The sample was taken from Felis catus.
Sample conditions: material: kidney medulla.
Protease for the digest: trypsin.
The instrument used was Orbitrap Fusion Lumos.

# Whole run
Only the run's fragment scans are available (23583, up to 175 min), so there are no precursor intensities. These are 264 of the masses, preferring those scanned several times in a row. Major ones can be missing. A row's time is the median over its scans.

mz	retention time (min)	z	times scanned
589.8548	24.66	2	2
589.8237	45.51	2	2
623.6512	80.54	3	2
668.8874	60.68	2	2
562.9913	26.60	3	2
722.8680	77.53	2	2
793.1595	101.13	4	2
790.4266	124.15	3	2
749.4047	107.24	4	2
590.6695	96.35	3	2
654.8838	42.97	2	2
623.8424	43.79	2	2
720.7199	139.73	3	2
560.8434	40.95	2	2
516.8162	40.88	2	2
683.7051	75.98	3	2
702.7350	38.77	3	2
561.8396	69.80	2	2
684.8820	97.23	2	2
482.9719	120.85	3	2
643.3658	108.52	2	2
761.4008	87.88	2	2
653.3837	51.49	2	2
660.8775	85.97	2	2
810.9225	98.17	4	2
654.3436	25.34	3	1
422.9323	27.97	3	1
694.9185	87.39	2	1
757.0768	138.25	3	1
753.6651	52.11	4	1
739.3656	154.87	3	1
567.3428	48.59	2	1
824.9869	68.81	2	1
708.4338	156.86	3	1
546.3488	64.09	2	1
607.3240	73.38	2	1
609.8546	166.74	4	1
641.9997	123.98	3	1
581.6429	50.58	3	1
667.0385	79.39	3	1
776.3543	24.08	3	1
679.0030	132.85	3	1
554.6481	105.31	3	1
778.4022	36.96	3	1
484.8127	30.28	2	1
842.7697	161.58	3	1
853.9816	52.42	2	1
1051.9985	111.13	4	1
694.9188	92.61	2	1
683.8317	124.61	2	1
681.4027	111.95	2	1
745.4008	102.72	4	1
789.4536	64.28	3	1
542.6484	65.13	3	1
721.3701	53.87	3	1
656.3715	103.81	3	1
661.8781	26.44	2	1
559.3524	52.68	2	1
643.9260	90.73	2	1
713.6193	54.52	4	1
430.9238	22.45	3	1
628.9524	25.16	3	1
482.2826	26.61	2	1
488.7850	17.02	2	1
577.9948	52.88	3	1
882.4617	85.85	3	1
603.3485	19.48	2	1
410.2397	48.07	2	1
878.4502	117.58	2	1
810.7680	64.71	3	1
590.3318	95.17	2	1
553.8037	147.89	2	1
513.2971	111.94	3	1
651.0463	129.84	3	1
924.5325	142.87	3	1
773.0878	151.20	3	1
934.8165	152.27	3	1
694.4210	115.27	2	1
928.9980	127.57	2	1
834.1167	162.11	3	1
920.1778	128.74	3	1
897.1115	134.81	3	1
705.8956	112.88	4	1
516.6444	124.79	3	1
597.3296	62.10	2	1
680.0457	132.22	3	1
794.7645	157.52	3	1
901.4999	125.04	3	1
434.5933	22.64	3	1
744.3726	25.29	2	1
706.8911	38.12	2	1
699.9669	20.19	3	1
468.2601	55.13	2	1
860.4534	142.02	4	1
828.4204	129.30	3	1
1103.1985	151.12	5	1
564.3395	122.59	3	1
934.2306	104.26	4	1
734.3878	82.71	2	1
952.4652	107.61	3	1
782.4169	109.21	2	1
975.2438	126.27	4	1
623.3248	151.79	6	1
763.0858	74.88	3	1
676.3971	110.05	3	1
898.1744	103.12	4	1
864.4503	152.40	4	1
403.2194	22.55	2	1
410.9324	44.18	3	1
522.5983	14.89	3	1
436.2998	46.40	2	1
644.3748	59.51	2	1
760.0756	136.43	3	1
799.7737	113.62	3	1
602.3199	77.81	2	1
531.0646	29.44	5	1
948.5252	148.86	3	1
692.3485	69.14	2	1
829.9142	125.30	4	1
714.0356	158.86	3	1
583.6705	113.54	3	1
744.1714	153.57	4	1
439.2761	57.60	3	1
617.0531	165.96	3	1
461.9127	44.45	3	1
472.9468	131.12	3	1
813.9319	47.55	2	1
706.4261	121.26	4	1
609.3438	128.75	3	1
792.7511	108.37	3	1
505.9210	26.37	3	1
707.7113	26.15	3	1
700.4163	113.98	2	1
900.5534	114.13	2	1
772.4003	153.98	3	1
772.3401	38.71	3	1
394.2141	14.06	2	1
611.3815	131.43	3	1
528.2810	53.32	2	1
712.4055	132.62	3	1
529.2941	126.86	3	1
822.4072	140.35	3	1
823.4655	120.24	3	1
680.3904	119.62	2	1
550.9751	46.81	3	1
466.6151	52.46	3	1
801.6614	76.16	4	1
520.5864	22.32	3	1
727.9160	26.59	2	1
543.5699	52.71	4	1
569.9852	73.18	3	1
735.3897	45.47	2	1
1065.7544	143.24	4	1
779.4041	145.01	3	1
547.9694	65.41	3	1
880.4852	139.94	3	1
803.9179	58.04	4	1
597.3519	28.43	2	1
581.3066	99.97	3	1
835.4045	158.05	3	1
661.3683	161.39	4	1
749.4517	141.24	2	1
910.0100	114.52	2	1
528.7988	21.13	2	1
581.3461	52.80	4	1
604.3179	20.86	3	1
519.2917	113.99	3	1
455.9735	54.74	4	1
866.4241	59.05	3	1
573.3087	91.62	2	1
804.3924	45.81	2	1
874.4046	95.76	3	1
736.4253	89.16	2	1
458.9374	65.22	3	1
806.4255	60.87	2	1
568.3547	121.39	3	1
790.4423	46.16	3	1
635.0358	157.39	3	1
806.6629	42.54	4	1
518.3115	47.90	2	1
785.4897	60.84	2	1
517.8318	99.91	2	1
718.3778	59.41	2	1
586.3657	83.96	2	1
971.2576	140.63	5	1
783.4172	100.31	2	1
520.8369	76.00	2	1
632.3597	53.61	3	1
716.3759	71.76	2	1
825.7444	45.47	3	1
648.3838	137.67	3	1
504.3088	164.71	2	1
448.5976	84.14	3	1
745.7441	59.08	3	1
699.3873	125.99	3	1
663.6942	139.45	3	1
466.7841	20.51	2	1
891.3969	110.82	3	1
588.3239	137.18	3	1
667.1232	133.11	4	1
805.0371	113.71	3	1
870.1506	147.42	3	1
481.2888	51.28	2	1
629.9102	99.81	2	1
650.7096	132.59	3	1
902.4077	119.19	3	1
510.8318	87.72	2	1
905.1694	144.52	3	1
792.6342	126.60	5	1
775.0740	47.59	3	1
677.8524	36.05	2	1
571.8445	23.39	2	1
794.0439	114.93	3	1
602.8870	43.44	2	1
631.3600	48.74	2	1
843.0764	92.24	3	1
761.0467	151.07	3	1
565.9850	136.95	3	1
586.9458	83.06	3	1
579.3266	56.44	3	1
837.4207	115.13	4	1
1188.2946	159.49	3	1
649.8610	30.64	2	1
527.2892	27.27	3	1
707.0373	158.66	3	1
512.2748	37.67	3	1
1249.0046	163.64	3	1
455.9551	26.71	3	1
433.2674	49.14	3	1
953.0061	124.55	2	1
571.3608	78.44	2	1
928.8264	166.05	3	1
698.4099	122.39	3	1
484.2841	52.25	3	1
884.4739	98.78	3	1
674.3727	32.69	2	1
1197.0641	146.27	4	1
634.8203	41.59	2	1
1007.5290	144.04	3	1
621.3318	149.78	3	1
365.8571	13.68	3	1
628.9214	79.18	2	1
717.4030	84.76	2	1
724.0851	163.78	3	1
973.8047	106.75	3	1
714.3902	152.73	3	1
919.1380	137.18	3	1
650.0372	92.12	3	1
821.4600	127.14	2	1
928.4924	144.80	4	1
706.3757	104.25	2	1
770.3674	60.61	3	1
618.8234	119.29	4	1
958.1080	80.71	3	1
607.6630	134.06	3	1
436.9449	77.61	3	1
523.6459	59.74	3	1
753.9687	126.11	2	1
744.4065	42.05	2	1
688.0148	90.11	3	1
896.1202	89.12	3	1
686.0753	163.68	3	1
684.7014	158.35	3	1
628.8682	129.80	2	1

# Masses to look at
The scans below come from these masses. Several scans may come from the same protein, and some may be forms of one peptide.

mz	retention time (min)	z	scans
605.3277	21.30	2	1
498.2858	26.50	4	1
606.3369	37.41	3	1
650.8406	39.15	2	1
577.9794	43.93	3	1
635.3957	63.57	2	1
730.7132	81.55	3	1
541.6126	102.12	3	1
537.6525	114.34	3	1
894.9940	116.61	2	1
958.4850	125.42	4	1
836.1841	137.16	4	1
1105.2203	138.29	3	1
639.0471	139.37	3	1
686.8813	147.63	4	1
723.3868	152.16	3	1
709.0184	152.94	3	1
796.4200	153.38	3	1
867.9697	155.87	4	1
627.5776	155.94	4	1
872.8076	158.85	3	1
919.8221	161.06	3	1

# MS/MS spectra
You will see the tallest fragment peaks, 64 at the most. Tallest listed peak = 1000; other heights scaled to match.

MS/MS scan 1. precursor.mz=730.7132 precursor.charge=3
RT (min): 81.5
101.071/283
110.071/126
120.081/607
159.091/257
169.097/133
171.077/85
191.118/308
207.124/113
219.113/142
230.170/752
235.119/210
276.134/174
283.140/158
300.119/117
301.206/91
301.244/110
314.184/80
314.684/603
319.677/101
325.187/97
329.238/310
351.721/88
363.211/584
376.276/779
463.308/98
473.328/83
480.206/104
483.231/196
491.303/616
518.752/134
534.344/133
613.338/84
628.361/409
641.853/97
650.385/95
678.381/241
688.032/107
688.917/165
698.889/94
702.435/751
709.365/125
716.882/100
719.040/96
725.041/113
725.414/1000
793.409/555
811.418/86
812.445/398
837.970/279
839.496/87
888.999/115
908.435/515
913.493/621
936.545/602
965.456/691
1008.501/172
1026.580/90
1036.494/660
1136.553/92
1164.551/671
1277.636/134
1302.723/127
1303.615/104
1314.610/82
Ranking:
1. [TMT6plex]-VYWDN[Deamidated]GAQITSPHDK[TMT6plex] (prob. 99%)
Ions assigned:
m/z 101.071: Q immonium
m/z 110.071: H immonium
m/z 159.091: W immonium
m/z 207.124: PH-CO internal
m/z 230.170: tag ion
m/z 235.119: PH internal
m/z 301.244: a1
m/z 314.684: y3++
m/z 329.238: b1
m/z 363.211: y4++
m/z 376.276: y1
m/z 491.303: y2
m/z 613.338: y9++
m/z 628.361: y3
m/z 641.853: y10++
m/z 650.385: a3
m/z 678.381: b3
m/z 725.041: p-NH3+++
m/z 725.414: y4
m/z 793.409: b4
m/z 812.445: y5
m/z 908.435: b5
m/z 913.493: y6
m/z 965.456: b6
m/z 1008.501: a7
m/z 1026.580: y7
m/z 1036.494: b7
m/z 1136.553: a8
m/z 1164.551: b8
m/z 1277.636: b9

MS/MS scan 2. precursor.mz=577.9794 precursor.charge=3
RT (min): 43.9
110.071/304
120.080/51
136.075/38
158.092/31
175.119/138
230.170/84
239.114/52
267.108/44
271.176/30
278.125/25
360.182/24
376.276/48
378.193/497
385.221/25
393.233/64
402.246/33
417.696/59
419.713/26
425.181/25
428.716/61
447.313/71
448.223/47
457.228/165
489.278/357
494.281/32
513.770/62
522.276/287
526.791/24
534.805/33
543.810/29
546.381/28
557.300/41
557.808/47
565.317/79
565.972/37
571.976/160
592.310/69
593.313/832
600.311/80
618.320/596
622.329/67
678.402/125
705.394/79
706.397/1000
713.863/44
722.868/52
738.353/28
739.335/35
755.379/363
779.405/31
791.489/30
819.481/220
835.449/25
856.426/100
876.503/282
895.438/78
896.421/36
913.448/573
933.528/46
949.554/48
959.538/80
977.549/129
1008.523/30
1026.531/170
Ranking:
1. [TMT6plex]-YEALIGTHESNIR (prob. 99%)
Ions assigned:
m/z 110.071: H immonium
m/z 136.075: Y immonium
m/z 158.092: y1-NH3
m/z 175.119: y1
m/z 230.170: tag ion
m/z 239.114: TH internal
m/z 267.108: HE internal
m/z 271.176: y2-NH3
m/z 378.193: y6++
m/z 385.221: y3-NH3
m/z 393.233: b1
m/z 402.246: y3
m/z 419.713: y7-H2O++
m/z 425.181: GTHE internal
m/z 428.716: y7++
m/z 448.223: y8-H2O++
m/z 457.228: y8++
m/z 489.278: y4
m/z 494.281: a2
m/z 513.770: y9++
m/z 522.276: b2
m/z 557.808: b8++
m/z 565.317: a3
m/z 571.976: p-H2O+++
m/z 593.313: b3
m/z 600.311: y5-H2O
m/z 618.320: y5
m/z 622.329: b9++
m/z 678.402: a4
m/z 706.397: b4
m/z 713.863: b11-H2O++
m/z 722.868: b11++
m/z 738.353: y6-NH3
m/z 755.379: y6
m/z 779.405: b12++
m/z 791.489: a5
m/z 819.481: b5
m/z 856.426: y7
m/z 876.503: b6
m/z 895.438: y8-H2O
m/z 896.421: y8-NH3
m/z 913.448: y8
m/z 949.554: a7
m/z 959.538: b7-H2O
m/z 977.549: b7
m/z 1008.523: y9-H2O
m/z 1026.531: y9

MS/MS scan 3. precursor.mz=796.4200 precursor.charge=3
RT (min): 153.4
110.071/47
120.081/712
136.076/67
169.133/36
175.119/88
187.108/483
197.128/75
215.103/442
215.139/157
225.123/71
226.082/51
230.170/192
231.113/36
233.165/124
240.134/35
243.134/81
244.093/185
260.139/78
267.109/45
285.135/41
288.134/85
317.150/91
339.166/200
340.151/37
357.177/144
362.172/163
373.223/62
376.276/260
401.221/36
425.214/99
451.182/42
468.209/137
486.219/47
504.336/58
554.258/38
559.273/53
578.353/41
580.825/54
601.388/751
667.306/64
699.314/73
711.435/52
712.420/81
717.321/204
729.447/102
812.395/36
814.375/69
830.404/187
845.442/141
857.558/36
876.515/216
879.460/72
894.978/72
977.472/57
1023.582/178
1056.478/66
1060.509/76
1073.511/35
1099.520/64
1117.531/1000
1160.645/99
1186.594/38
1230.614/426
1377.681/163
Ranking:
1. ELNELVSAIEEHFFQPQK[TMT6plex] (prob. 99%)
Ions assigned:
m/z 110.071: H immonium
m/z 120.081: F immonium
m/z 187.108: VS internal
m/z 215.139: a2
m/z 225.123: b2-H2O
m/z 226.082: NE-H2O internal
m/z 230.170: tag ion
m/z 243.134: b2
m/z 244.093: NE internal
m/z 267.109: EH internal
m/z 285.135: HF internal
m/z 339.166: b3-H2O
m/z 340.151: b3-NH3
m/z 357.177: b3
m/z 376.276: y1
m/z 468.209: b4-H2O
m/z 486.219: b4
m/z 504.336: y2
m/z 580.825: y7++
m/z 601.388: y3
m/z 711.435: y4-H2O
m/z 712.420: y4-NH3
m/z 729.447: y4
m/z 845.442: y12++
m/z 876.515: y5
m/z 894.978: y13++
m/z 1023.582: y6
m/z 1160.645: y7

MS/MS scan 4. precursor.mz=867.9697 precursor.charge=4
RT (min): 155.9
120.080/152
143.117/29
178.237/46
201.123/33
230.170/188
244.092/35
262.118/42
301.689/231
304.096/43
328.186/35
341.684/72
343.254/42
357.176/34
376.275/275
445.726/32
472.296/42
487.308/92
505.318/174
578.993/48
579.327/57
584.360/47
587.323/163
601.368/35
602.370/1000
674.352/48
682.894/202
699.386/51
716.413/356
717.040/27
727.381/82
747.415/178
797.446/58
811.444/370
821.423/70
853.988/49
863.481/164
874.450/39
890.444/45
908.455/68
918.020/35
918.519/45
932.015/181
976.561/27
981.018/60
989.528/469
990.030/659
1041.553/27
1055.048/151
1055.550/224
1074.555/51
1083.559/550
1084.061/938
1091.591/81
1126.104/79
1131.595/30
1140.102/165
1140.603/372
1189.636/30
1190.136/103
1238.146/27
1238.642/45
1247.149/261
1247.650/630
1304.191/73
Ranking:
1. [TMT6plex]-IEDSFSVK[TMT6plex]EQLQDMGLVDLFNPEK[TMT6plex] (prob. 99%)
Ions assigned:
m/z 120.080: F immonium
m/z 230.170: tag ion
m/z 244.092: QD internal
m/z 262.118: FN internal
m/z 301.689: y3++
m/z 304.096: DMG internal
m/z 328.186: LVD internal
m/z 343.254: b1
m/z 357.176: LQD internal
m/z 376.275: y1
m/z 472.296: b2
m/z 487.308: y2-H2O
m/z 505.318: y2
m/z 584.360: y3-H2O
m/z 587.323: b3
m/z 602.370: y3
m/z 674.352: b4
m/z 682.894: b8++
m/z 699.386: y4-NH3
m/z 716.413: y4
m/z 747.415: b9++
m/z 811.444: b10++
m/z 821.423: b5
m/z 863.481: y5
m/z 890.444: b6-H2O
m/z 908.455: b6
m/z 932.015: b12++
m/z 976.561: y6
m/z 981.018: b13-NH3++
m/z 989.528: b13++
m/z 990.030: b13++ 13C
m/z 1055.048: b14++
m/z 1055.550: b14++ 13C
m/z 1083.559: b15++
m/z 1084.061: b15++ 13C
m/z 1091.591: y7
m/z 1131.595: b16-NH3++
m/z 1140.102: b16++
m/z 1140.603: b16++ 13C
m/z 1189.636: b17++
m/z 1238.146: b18-H2O++
m/z 1238.642: b18-NH3++
m/z 1247.149: b18++
m/z 1247.650: b18++ 13C

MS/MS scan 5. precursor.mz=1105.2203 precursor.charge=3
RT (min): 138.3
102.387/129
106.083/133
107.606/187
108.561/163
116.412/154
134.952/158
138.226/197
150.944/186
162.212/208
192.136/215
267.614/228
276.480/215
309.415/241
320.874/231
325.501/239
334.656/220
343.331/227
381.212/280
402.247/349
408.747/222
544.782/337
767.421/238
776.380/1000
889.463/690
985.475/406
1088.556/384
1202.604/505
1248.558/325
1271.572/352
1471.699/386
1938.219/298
Ranking:
1. [TMT6plex]-DIC[Carbamidomethyl]SALQANPSLTELSLC[Carbamidomethyl]TNELHDAGVR (prob. 90%)
Ions assigned:
m/z 402.247: y4
m/z 767.421: y7
m/z 776.380: b5
m/z 889.463: b6
m/z 1088.556: b8
m/z 1202.604: b9
m/z 1271.572: y11
m/z 1471.699: y13

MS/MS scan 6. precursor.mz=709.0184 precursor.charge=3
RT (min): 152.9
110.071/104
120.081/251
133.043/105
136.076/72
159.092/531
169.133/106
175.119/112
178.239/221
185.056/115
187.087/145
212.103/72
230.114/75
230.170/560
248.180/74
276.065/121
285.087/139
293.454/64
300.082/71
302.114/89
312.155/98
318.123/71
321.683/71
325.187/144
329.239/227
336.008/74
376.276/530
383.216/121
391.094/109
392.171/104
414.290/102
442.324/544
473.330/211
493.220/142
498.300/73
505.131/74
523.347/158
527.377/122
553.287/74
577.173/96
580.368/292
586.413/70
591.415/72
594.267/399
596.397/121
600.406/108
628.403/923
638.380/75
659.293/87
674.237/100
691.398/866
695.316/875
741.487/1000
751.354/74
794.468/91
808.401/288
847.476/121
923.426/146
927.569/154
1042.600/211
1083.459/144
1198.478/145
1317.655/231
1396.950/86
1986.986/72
Ranking:
1. [TMT6plex]-VLWLWDC[Carbamidomethyl]DITTTGC[Carbamidomethyl]R (prob. 99%)
Ions assigned:
m/z 133.043: C(cam) immonium
m/z 159.092: W immonium
m/z 175.119: y1
m/z 230.170: tag ion
m/z 276.065: DC[Carbamidomethyl] internal
m/z 302.114: WD internal
m/z 318.123: y2-NH3
m/z 329.239: b1
m/z 391.094: DC[Carbamidomethyl]D internal
m/z 392.171: y3
m/z 442.324: b2
m/z 493.220: y4
m/z 577.173: WDC[Carbamidomethyl]D internal
m/z 594.267: y5
m/z 600.406: a3
m/z 628.403: b3
m/z 695.316: y6
m/z 741.487: b4
m/z 808.401: y7
m/z 923.426: y8
m/z 927.569: b5
m/z 1042.600: b6
m/z 1083.459: y9
m/z 1198.478: y10
m/z 1317.655: b8

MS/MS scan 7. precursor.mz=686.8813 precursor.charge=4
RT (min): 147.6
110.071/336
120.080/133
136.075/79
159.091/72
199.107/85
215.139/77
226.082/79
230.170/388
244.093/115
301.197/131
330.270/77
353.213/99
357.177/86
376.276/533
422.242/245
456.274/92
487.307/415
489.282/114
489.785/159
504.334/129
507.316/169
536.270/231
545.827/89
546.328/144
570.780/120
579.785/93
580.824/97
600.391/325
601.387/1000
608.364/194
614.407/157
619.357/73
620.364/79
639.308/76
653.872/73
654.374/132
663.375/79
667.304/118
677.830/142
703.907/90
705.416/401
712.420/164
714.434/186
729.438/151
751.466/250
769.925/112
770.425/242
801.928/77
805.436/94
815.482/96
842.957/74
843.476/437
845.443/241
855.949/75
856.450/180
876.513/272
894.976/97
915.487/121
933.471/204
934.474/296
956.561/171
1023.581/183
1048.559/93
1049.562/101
Relative to scan 3, the neutral mass is about 357.26 Da heavier. Shared peaks include scan 3's y2, y3, y4, y5, y6, y7++, y12++ and y13++. Moved by the same mass: that scan's b2 to 600.391 (b3 here), b3 to 714.434 (b4 here), b4 to 843.476 (b5 here).
Ranking:
1. K[TMT6plex]ELNELVSAIEEHFFQPQK[TMT6plex] (prob. 99%)
Ions assigned:
m/z 110.071: H immonium
m/z 120.080: F immonium
m/z 226.082: NE-H2O internal
m/z 230.170: tag ion
m/z 244.093: NE internal
m/z 301.197: y3++
m/z 330.270: a1
m/z 357.177: ELN internal
m/z 376.276: y1
m/z 422.242: b5++
m/z 487.307: b2
m/z 504.334: y2
m/z 580.824: y7++
m/z 600.391: b3
m/z 601.387: y3
m/z 712.420: y4-NH3
m/z 714.434: b4
m/z 729.438: y4
m/z 801.928: y11++
m/z 815.482: a5
m/z 843.476: b5
m/z 845.443: y12++
m/z 876.513: y5
m/z 894.976: y13++
m/z 956.561: b6
m/z 1023.581: y6

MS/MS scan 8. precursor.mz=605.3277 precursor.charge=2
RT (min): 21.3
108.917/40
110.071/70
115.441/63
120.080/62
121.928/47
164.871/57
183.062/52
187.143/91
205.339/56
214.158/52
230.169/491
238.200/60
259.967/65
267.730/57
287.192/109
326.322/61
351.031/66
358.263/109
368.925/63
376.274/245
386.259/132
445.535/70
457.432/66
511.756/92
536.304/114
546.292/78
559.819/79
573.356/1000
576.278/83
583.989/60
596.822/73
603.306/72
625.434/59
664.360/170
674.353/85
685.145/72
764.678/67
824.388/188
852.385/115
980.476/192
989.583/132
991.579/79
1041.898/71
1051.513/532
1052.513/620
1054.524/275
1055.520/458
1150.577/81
Ranking:
1. [TMT6plex]-GVC[Carbamidomethyl]GAC[Carbamidomethyl]K[TMT6plex] (prob. 99%)
Ions assigned:
m/z 230.169: tag ion
m/z 287.192: b1
m/z 358.263: a2
m/z 376.274: y1
m/z 386.259: b2
m/z 536.304: y2
m/z 546.292: b3
m/z 596.822: p-NH3++
m/z 603.306: b4
m/z 664.360: y4
m/z 674.353: b5
m/z 824.388: y5

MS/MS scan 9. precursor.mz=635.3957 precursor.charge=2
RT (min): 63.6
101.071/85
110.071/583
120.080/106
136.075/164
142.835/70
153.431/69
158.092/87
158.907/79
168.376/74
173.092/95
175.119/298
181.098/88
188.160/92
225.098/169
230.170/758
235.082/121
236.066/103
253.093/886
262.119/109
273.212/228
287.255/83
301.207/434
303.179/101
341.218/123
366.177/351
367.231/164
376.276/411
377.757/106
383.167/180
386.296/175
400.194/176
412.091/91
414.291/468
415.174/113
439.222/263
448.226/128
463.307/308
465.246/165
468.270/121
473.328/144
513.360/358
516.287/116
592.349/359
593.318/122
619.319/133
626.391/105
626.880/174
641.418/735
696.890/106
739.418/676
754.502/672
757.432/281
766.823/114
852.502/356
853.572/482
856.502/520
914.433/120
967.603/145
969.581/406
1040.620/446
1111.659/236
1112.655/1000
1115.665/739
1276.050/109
Ranking:
1. [TMT6plex]-AIVQLVNQR (prob. 99%)
Ions assigned:
m/z 101.071: Q immonium
m/z 158.092: y1-NH3
m/z 175.119: y1
m/z 230.170: tag ion
m/z 273.212: a1
m/z 301.207: b1
m/z 303.179: y2
m/z 341.218: IVQ internal
m/z 386.296: a2
m/z 400.194: y3-NH3
m/z 414.291: b2
m/z 513.360: b3
m/z 516.287: y4
m/z 626.391: p-H2O++
m/z 626.880: p-NH3++
m/z 641.418: b4
m/z 754.502: b5
m/z 757.432: y6
m/z 853.572: b6
m/z 856.502: y7
m/z 967.603: b7
m/z 969.581: y8

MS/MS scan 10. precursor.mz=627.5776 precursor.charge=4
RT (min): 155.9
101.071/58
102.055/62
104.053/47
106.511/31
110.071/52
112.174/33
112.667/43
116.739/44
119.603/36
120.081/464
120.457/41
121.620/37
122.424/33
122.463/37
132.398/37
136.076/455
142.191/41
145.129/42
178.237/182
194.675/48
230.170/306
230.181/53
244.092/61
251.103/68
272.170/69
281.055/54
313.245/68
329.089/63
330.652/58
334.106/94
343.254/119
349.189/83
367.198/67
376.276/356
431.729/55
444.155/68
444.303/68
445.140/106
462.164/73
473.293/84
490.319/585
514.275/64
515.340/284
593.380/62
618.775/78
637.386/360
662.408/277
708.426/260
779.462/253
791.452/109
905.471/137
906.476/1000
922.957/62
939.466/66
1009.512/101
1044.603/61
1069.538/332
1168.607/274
Ranking:
1. [TMT6plex]-ITAFEDYVQSMDVAAFNK[TMT6plex] (prob. 99%)
Ions assigned:
m/z 101.071: Q immonium
m/z 102.055: E immonium
m/z 104.053: M immonium
m/z 120.081: F immonium
m/z 136.076: Y immonium
m/z 230.170: tag ion
m/z 334.106: SMD internal
m/z 343.254: b1
m/z 376.276: y1
m/z 444.303: b2
m/z 462.164: QSMD internal
m/z 473.293: y2-NH3
m/z 490.319: y2
m/z 515.340: b3
m/z 637.386: y3
m/z 662.408: b4
m/z 708.426: y4
m/z 779.462: y5
m/z 791.452: b5
m/z 906.476: b6
m/z 1069.538: b7
m/z 1168.607: b8

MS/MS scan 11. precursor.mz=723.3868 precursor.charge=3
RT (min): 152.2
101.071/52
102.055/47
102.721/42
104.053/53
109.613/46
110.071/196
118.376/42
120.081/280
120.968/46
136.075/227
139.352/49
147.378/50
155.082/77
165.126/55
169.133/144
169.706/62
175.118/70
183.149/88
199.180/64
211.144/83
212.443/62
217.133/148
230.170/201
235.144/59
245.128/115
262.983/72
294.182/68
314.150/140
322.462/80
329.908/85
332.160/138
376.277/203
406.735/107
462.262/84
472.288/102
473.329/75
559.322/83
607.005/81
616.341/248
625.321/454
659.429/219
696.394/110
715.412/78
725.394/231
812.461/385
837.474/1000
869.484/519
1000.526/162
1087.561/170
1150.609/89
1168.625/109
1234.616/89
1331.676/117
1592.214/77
Ranking:
1. [TMT6plex]-TMYVLPFSMGPVGSPLSR (prob. 99%)
Ions assigned:
m/z 104.053: M immonium
m/z 120.081: F immonium
m/z 136.075: Y immonium
m/z 155.082: GP internal
m/z 175.118: y1
m/z 183.149: LP-CO internal
m/z 211.144: LP internal
m/z 230.170: tag ion
m/z 245.128: y2-NH3
m/z 314.150: PFS-H2O internal
m/z 332.160: PFS internal
m/z 406.735: y8++
m/z 462.262: b2
m/z 472.288: y4
m/z 559.322: y5
m/z 616.341: y6
m/z 625.321: b3
m/z 715.412: y7
m/z 812.461: y8
m/z 837.474: b5
m/z 869.484: y9
m/z 1000.526: y10
m/z 1087.561: y11
m/z 1150.609: b8-H2O
m/z 1168.625: b8
m/z 1234.616: y12
m/z 1331.676: y13

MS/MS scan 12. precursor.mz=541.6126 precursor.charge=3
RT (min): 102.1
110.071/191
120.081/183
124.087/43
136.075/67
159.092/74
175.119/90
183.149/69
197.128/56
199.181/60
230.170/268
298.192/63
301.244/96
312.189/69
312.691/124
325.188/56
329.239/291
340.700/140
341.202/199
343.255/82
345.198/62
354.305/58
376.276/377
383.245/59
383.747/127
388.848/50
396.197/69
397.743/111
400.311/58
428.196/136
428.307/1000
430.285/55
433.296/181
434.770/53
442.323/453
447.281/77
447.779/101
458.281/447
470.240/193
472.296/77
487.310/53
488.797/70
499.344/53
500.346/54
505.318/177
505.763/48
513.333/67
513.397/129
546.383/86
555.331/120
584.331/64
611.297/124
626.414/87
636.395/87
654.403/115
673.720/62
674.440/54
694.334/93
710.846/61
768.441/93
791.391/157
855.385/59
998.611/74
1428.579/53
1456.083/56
Ranking:
1. [TMT6plex]-DIPVNPM[Oxidation]C[Carbamidomethyl]IYR (prob. 99%)
Ions assigned:
m/z 136.075: Y immonium
m/z 175.119: y1
m/z 230.170: tag ion
m/z 345.198: b1
m/z 396.197: y6-CH4SO++
m/z 428.196: y6++
m/z 430.285: a2
m/z 458.281: b2
m/z 555.331: b3
m/z 611.297: y4
m/z 636.395: b4-H2O
m/z 654.403: b4
m/z 694.334: y5-CH4SO
m/z 768.441: b5
m/z 791.391: y6-CH4SO
m/z 855.385: y6

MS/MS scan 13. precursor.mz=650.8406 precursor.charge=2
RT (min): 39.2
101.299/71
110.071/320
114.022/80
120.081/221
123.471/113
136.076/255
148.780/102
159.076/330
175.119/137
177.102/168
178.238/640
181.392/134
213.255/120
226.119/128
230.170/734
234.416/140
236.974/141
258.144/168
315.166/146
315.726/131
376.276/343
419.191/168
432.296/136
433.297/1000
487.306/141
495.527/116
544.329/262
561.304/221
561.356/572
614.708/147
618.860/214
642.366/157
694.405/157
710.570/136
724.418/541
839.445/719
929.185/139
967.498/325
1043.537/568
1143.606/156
Ranking:
1. SAVGFDYQGK[TMT6plex] (prob. 99%)
Ions assigned:
m/z 120.081: F immonium
m/z 136.076: Y immonium
m/z 159.076: b2
m/z 230.170: tag ion
m/z 258.144: b3
m/z 315.166: b4
m/z 376.276: y1
m/z 419.191: VGFD internal
m/z 433.297: y2
m/z 544.329: y3-NH3
m/z 561.356: y3
m/z 724.418: y4
m/z 839.445: y5
m/z 1043.537: y7

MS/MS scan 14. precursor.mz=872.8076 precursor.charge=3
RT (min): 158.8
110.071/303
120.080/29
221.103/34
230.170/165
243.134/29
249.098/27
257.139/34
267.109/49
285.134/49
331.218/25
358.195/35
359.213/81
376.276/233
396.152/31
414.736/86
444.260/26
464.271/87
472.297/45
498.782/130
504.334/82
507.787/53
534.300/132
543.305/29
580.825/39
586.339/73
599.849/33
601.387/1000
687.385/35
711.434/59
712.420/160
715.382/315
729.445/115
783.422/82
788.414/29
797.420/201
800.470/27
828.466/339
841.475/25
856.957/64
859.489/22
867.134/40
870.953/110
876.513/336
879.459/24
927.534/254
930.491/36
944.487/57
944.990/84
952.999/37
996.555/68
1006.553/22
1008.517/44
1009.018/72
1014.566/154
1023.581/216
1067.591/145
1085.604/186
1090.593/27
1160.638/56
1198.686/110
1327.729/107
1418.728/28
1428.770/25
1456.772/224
Compared with scan 3, the neutral mass is about 229.16 Da heavier. Recurring here: that scan's y1, y2, y3, y4, y5, y6, y7 and y7++. Shifted by that mass: that scan's b2 to 472.297, b3 to 586.339, b4 to 715.382.
Ranking:
1. [TMT6plex]-ELNELVSAIEEHFFQPQK[TMT6plex] (prob. 99%)
Ions assigned:
m/z 110.071: H immonium
m/z 120.080: F immonium
m/z 230.170: tag ion
m/z 243.134: EL internal
m/z 249.098: EH-H2O internal
m/z 257.139: HF-CO internal
m/z 267.109: EH internal
m/z 285.134: HF internal
m/z 331.218: a1
m/z 359.213: b1
m/z 376.276: y1
m/z 396.152: EEH internal
m/z 472.297: b2
m/z 504.334: y2
m/z 580.825: y7++
m/z 586.339: b3
m/z 601.387: y3
m/z 687.385: a4
m/z 711.434: y4-H2O
m/z 712.420: y4-NH3
m/z 715.382: b4
m/z 729.445: y4
m/z 788.414: b12-H2O++
m/z 797.420: b12++
m/z 800.470: a5
m/z 828.466: b5
m/z 859.489: y5-NH3
m/z 867.134: p-NH3+++
m/z 870.953: b13++
m/z 876.513: y5
m/z 927.534: b6
m/z 944.487: b14++
m/z 944.990: b14++ 13C
m/z 996.555: b7-H2O
m/z 1006.553: y6-NH3
m/z 1008.517: b15++
m/z 1009.018: b15++ 13C
m/z 1014.566: b7
m/z 1023.581: y6
m/z 1067.591: b8-H2O
m/z 1085.604: b8
m/z 1160.638: y7
m/z 1198.686: b9
m/z 1327.729: b10
m/z 1418.728: y9
m/z 1428.770: a11
m/z 1456.772: b11

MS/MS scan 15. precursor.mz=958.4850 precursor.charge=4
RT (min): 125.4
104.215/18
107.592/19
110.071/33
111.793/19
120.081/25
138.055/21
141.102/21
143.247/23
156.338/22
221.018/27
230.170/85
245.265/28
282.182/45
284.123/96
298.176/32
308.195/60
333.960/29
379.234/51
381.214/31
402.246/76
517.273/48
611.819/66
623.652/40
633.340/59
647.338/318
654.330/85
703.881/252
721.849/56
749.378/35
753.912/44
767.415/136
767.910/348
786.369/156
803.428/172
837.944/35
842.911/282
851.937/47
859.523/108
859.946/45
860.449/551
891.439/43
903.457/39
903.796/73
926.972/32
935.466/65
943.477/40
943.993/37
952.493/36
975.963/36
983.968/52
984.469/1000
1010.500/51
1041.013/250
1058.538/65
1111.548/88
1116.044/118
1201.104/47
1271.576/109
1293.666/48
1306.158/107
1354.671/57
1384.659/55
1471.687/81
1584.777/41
Compared with scan 5, the neutral mass is about 517.27 Da heavier. The peaks in common include scan 5's y4, y7, y11 and y13. Moved by the same mass: scan 5's b5 to 1293.666 (b7 here).
Ranking:
1. [TMT6plex]-C[Carbamidomethyl]K[TMT6plex]DIC[Carbamidomethyl]SALQANPSLTELSLC[Carbamidomethyl]TNELHDAGVR (prob. 99%)
Ions assigned:
m/z 110.071: H immonium
m/z 230.170: tag ion
m/z 298.176: PSL internal
m/z 402.246: y4
m/z 517.273: y5
m/z 611.819: b6++
m/z 647.338: b7++
m/z 654.330: y6
m/z 703.881: b8++
m/z 767.415: y7
m/z 767.910: b9++
m/z 803.428: b10++
m/z 851.937: b11-NH3++
m/z 860.449: b11++
m/z 943.477: b13-H2O++
m/z 952.493: b13++
m/z 1010.500: y9
m/z 1111.548: y10
m/z 1271.576: y11
m/z 1293.666: b7
m/z 1384.659: y12
m/z 1471.687: y13
m/z 1584.777: y14

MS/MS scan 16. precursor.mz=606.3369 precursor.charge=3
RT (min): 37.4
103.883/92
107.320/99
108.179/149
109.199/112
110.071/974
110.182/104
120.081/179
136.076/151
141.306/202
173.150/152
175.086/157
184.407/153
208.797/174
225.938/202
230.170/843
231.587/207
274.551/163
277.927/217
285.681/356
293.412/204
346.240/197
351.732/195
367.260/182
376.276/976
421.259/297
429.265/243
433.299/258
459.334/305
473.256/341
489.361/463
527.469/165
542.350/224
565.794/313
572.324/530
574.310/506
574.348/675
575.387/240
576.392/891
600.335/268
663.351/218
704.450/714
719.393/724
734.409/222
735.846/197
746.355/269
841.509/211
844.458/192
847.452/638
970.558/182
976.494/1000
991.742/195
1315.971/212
Ranking:
1. [TMT6plex]-ENVFQEHQSLK[TMT6plex] (prob. 99%)
Ions assigned:
m/z 110.071: H immonium
m/z 120.081: F immonium
m/z 230.170: tag ion
m/z 376.276: y1
m/z 421.259: y5++
m/z 473.256: b2
m/z 489.361: y2
m/z 572.324: b3
m/z 576.392: y3
m/z 600.335: p-H2O+++
m/z 704.450: y4
m/z 719.393: b4
m/z 841.509: y5
m/z 847.452: b5
m/z 970.558: y6
m/z 976.494: b6

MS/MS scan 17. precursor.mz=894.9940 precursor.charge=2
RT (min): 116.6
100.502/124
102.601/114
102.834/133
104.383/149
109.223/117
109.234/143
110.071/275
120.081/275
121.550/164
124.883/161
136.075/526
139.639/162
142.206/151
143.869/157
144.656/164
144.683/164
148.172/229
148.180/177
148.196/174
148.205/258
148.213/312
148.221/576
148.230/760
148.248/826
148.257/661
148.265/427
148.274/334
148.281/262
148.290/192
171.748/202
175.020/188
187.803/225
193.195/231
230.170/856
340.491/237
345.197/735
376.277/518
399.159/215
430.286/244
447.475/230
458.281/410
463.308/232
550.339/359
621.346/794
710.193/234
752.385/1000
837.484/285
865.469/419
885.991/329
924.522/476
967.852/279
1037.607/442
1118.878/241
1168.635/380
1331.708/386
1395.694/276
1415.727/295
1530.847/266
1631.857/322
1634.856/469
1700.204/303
Ranking:
1. [TMT6plex]-DIYMLSSTVSSK[TMT6plex] (prob. 99%)
Ions assigned:
m/z 136.075: Y immonium
m/z 230.170: tag ion
m/z 345.197: b1
m/z 376.277: y1
m/z 430.286: a2
m/z 458.281: b2
m/z 463.308: y2
m/z 550.339: y3
m/z 621.346: b3
m/z 752.385: b4
m/z 837.484: y6
m/z 865.469: b5
m/z 885.991: p-H2O++
m/z 924.522: y7
m/z 1037.607: y8
m/z 1168.635: y9
m/z 1331.708: y10
m/z 1395.694: b11-H2O

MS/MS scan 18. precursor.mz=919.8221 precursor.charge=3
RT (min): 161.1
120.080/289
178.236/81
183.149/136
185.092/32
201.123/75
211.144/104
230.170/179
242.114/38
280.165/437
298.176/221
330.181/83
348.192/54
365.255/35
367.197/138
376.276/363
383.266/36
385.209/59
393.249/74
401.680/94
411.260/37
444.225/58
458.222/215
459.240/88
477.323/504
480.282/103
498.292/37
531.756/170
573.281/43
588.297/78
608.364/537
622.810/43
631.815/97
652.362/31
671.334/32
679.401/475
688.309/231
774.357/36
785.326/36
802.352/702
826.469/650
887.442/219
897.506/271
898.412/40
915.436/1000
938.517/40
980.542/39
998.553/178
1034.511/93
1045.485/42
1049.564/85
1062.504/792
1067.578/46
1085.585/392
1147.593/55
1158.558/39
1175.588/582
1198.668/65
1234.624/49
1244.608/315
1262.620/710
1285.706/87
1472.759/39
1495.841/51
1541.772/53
Ranking:
1. [TMT6plex]-NDNDNIFLSPLSISTAFAMTK[TMT6plex] (prob. 99%)
Ions assigned:
m/z 120.080: F immonium
m/z 183.149: PL-CO internal
m/z 185.092: SP internal
m/z 201.123: LS internal
m/z 211.144: PL internal
m/z 230.170: tag ion
m/z 280.165: LSP-H2O internal
m/z 298.176: LSP internal
m/z 330.181: FLS-H2O internal
m/z 348.192: FLS internal
m/z 376.276: y1
m/z 385.209: SPLS internal
m/z 411.260: LSPL internal
m/z 459.240: b2
m/z 477.323: y2
m/z 498.292: PLSIS internal
m/z 573.281: b3
m/z 608.364: y3
m/z 679.401: y4
m/z 688.309: b4
m/z 774.357: a5
m/z 785.326: b5-NH3
m/z 802.352: b5
m/z 826.469: y5
m/z 887.442: a6
m/z 897.506: y6
m/z 898.412: b6-NH3
m/z 915.436: b6
m/z 980.542: y7-H2O
m/z 998.553: y7
m/z 1034.511: a7
m/z 1045.485: b7-NH3
m/z 1062.504: b7
m/z 1067.578: y8-H2O
m/z 1085.585: y8
m/z 1147.593: a8
m/z 1158.558: b8-NH3
m/z 1175.588: b8
m/z 1198.668: y9
m/z 1234.624: a9
m/z 1244.608: b9-H2O
m/z 1262.620: b9
m/z 1285.706: y10
m/z 1472.759: b11
m/z 1495.841: y12
m/z 1541.772: b12-H2O

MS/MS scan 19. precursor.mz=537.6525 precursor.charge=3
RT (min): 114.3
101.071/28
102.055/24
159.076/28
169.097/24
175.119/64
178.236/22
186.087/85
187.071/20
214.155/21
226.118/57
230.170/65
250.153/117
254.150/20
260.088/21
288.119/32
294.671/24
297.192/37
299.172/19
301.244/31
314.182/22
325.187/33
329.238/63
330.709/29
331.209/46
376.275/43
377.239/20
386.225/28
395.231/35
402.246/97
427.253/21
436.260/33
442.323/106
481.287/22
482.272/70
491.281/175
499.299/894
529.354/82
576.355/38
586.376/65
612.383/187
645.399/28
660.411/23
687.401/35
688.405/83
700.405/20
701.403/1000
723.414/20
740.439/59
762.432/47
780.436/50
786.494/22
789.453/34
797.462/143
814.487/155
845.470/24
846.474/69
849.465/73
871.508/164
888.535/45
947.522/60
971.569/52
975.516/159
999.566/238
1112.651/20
Ranking:
1. [TMT6plex]-VLSGDLGQLPAGVR (prob. 99%)
Ions assigned:
m/z 101.071: Q immonium
m/z 169.097: PA internal
m/z 175.119: y1
m/z 186.087: GQ internal
m/z 226.118: PAG internal
m/z 230.170: tag ion
m/z 250.153: y5++
m/z 260.088: SGD internal
m/z 299.172: LGQ internal
m/z 301.244: a1
m/z 314.182: y3-NH3
m/z 325.187: PAGV internal
m/z 329.238: b1
m/z 331.209: y3
m/z 402.246: y4
m/z 442.323: b2
m/z 482.272: y5-NH3
m/z 499.299: y5
m/z 529.354: b3
m/z 586.376: b4
m/z 612.383: y6
m/z 701.403: b5
m/z 723.414: y7-NH3
m/z 740.439: y7
m/z 780.436: y8-NH3
m/z 786.494: a6
m/z 797.462: y8
m/z 814.487: b6
m/z 871.508: b7
m/z 971.569: a8
m/z 999.566: b8
m/z 1112.651: b9

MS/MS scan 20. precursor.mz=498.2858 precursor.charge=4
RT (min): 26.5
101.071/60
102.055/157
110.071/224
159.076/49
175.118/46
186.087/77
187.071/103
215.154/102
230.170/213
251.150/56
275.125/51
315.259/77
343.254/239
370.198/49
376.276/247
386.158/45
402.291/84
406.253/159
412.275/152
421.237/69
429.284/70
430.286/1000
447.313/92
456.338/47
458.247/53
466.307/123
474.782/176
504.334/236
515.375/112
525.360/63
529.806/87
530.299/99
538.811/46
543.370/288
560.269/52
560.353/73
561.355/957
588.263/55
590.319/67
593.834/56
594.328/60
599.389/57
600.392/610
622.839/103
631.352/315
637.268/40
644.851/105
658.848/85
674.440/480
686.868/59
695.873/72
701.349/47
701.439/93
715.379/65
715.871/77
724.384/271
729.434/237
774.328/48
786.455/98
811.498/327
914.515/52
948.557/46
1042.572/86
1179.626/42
Ranking:
1. [TMT6plex]-LSIGEGQQHHLGGAK[TMT6plex] (prob. 99%)
Ions assigned:
m/z 101.071: Q immonium
m/z 102.055: E immonium
m/z 110.071: H immonium
m/z 159.076: GE-CO internal
m/z 186.087: GQ internal
m/z 187.071: GE internal
m/z 230.170: tag ion
m/z 251.150: HL internal
m/z 275.125: HH internal
m/z 315.259: a1
m/z 343.254: b1
m/z 376.276: y1
m/z 402.291: a2
m/z 406.253: y6++
m/z 412.275: b2-H2O
m/z 421.237: y10+++
m/z 430.286: b2
m/z 447.313: y2
m/z 474.782: y7++
m/z 504.334: y3
m/z 515.375: a3
m/z 525.360: b3-H2O
m/z 530.299: y8-NH3++
m/z 538.811: y8++
m/z 543.370: b3
m/z 561.355: y4
m/z 590.319: b9++
m/z 594.328: y9-NH3++
m/z 600.392: b4
m/z 622.839: y10-NH3++
m/z 631.352: y10++
m/z 658.848: b10++
m/z 674.440: y5
m/z 686.868: y11-H2O++
m/z 695.873: y11++
m/z 701.439: a5
m/z 715.871: y12-NH3++
m/z 724.384: y12++
m/z 729.434: b5
m/z 786.455: b6
m/z 811.498: y6
m/z 914.515: b7
m/z 948.557: y7
m/z 1042.572: b8
m/z 1179.626: b9

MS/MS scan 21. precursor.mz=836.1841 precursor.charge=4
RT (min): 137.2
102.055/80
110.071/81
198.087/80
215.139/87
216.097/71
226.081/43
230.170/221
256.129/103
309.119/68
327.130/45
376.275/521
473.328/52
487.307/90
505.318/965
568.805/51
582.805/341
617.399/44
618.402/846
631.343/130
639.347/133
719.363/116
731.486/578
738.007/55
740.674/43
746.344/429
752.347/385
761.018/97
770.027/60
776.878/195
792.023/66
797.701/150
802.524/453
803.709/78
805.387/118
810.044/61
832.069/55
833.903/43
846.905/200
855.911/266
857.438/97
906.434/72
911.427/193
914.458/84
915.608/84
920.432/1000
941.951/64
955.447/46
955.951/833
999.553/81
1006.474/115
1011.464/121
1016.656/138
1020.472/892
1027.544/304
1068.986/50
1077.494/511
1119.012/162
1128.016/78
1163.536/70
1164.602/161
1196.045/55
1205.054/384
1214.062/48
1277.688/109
Ranking:
1. [TMT6plex]-LC[Carbamidomethyl]QPEGIHIC[Carbamidomethyl]DGTEAENTATLALLEK[TMT6plex] (prob. 99%)
Ions assigned:
m/z 102.055: E immonium
m/z 110.071: H immonium
m/z 198.087: NT-H2O internal
m/z 215.139: TL internal
m/z 216.097: NT internal
m/z 230.170: tag ion
m/z 376.275: y1
m/z 487.307: y2-H2O
m/z 505.318: y2
m/z 582.805: b8++
m/z 618.402: y3
m/z 631.343: b3
m/z 639.347: b9++
m/z 719.363: b10++
m/z 731.486: y4
m/z 776.878: b11++
m/z 802.524: y5
m/z 805.387: b12++
m/z 846.905: b13-H2O++
m/z 855.911: b13++
m/z 857.438: b5
m/z 911.427: b14-H2O++
m/z 914.458: b6
m/z 915.608: y6
m/z 920.432: b14++
m/z 955.951: b15++
m/z 999.553: a7
m/z 1011.464: b16-H2O++
m/z 1016.656: y7
m/z 1020.472: b16++
m/z 1027.544: b7
m/z 1068.986: b17-NH3++
m/z 1077.494: b17++
m/z 1119.012: b18-H2O++
m/z 1128.016: b18++
m/z 1163.536: b19++
m/z 1164.602: b8
m/z 1205.054: b20-H2O++
m/z 1214.062: b20++
m/z 1277.688: b9

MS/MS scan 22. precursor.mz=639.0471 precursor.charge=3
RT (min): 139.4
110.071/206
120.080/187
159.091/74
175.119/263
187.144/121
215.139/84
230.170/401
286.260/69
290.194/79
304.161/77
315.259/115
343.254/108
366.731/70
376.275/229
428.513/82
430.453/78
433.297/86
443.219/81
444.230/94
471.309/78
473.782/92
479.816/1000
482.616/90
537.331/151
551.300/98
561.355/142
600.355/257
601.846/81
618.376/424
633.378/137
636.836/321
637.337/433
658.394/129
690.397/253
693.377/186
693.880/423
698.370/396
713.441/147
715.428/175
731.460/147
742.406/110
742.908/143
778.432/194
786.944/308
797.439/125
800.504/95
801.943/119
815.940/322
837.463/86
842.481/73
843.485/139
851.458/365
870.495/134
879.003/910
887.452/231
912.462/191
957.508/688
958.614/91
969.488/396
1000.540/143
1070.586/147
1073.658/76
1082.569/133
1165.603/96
Ranking:
1. [TMT6plex]-IQELEDLLAK[TMT6plex]ER (prob. 99%)
Ions assigned:
m/z 175.119: y1
m/z 230.170: tag ion
m/z 304.161: y2
m/z 315.259: a1
m/z 343.254: b1
m/z 366.731: y4++
m/z 471.309: b2
m/z 479.816: y6++
m/z 537.331: y7++
m/z 600.355: b3
m/z 601.846: y8++
m/z 633.378: p-NH3+++
m/z 658.394: y9++
m/z 713.441: b4
m/z 715.428: y4-NH3
m/z 778.432: y11-NH3++
m/z 786.944: y11++
m/z 842.481: b5
m/z 957.508: b6
m/z 958.614: y6
m/z 1070.586: b7
m/z 1073.658: y7

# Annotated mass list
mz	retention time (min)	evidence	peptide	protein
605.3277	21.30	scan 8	[TMT6plex]-GVC[Carbamidomethyl]GAC[Carbamidomethyl]K[TMT6plex]	PXN
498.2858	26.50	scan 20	[TMT6plex]-LSIGEGQQHHLGGAK[TMT6plex]	FGG
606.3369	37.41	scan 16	[TMT6plex]-ENVFQEHQSLK[TMT6plex]	CTTN
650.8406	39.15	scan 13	SAVGFDYQGK[TMT6plex]	CTTN
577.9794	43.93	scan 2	[TMT6plex]-YEALIGTHESNIR	FGG
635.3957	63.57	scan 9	[TMT6plex]-AIVQLVNQR	SDF2L1
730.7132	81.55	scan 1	[TMT6plex]-VYWDN[Deamidated]GAQITSPHDK[TMT6plex]	PGM2
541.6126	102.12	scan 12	[TMT6plex]-DIPVNPM[Oxidation]C[Carbamidomethyl]IYR	SERPINC1
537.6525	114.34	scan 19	[TMT6plex]-VLSGDLGQLPAGVR	PCK2
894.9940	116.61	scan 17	[TMT6plex]-DIYMLSSTVSSK[TMT6plex]	PGM2
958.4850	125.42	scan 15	[TMT6plex]-C[Carbamidomethyl]K[TMT6plex]DIC[Carbamidomethyl]SALQANPSLTELSLC[Carbamidomethyl]TNELHDAGVR	RNH1
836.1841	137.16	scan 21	[TMT6plex]-LC[Carbamidomethyl]QPEGIHIC[Carbamidomethyl]DGTEAENTATLALLEK[TMT6plex]	PCK2
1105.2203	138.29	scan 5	[TMT6plex]-DIC[Carbamidomethyl]SALQANPSLTELSLC[Carbamidomethyl]TNELHDAGVR	RNH1
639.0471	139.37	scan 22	[TMT6plex]-IQELEDLLAK[TMT6plex]ER	LMNB1
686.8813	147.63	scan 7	K[TMT6plex]ELNELVSAIEEHFFQPQK[TMT6plex]	PGM2
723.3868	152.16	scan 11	[TMT6plex]-TMYVLPFSMGPVGSPLSR	PCK2
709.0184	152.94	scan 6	[TMT6plex]-VLWLWDC[Carbamidomethyl]DITTTGC[Carbamidomethyl]R	RNH1
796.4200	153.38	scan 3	ELNELVSAIEEHFFQPQK[TMT6plex]	PGM2
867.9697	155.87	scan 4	[TMT6plex]-IEDSFSVK[TMT6plex]EQLQDMGLVDLFNPEK[TMT6plex]	SERPINC1
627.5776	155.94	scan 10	[TMT6plex]-ITAFEDYVQSMDVAAFNK[TMT6plex]	EEF1B2
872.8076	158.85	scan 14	[TMT6plex]-ELNELVSAIEEHFFQPQK[TMT6plex]	PGM2
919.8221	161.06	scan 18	[TMT6plex]-NDNDNIFLSPLSISTAFAMTK[TMT6plex]	SERPINC1

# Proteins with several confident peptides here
- Scans 1, 3, 7, 14 and 17: 4 peptides of Phosphoglucomutase 2 (PGM2, A0ABI7YVM4). These scans cover residues 176-190, 371-382 and 586-604 of its 612 residues.
- Scans 2 and 20: 2 peptides of Fibrinogen C-terminal domain-containing protein (FGG, A0ABI7Z2I8). These scans cover residues 107-119 and 403-417 of its 422 residues.
- Scans 4, 12 and 18: 3 peptides of Serpin family C member 1 (SERPINC1, A0ABI7WBH0). These scans cover residues 46-56, 103-123 and 357-380 of its 449 residues.
- Scans 5, 6 and 15: 3 peptides of Ribonuclease inhibitor (RNH1, A0ABI7W5Q9). These scans cover residues 83-112 and 298-312 of its 499 residues.
- Scans 11, 19 and 21: 3 peptides of phosphoenolpyruvate carboxykinase (GTP) (PCK2, A0ABI7ZXR9). These scans cover residues 32-45, 54-79 and 156-173 of its 640 residues.
- Scans 13 and 16: 2 peptides of SH3 domain-containing protein (CTTN, A0ABI8AHT1). These scans cover residues 143-153 and 255-264 of its 585 residues.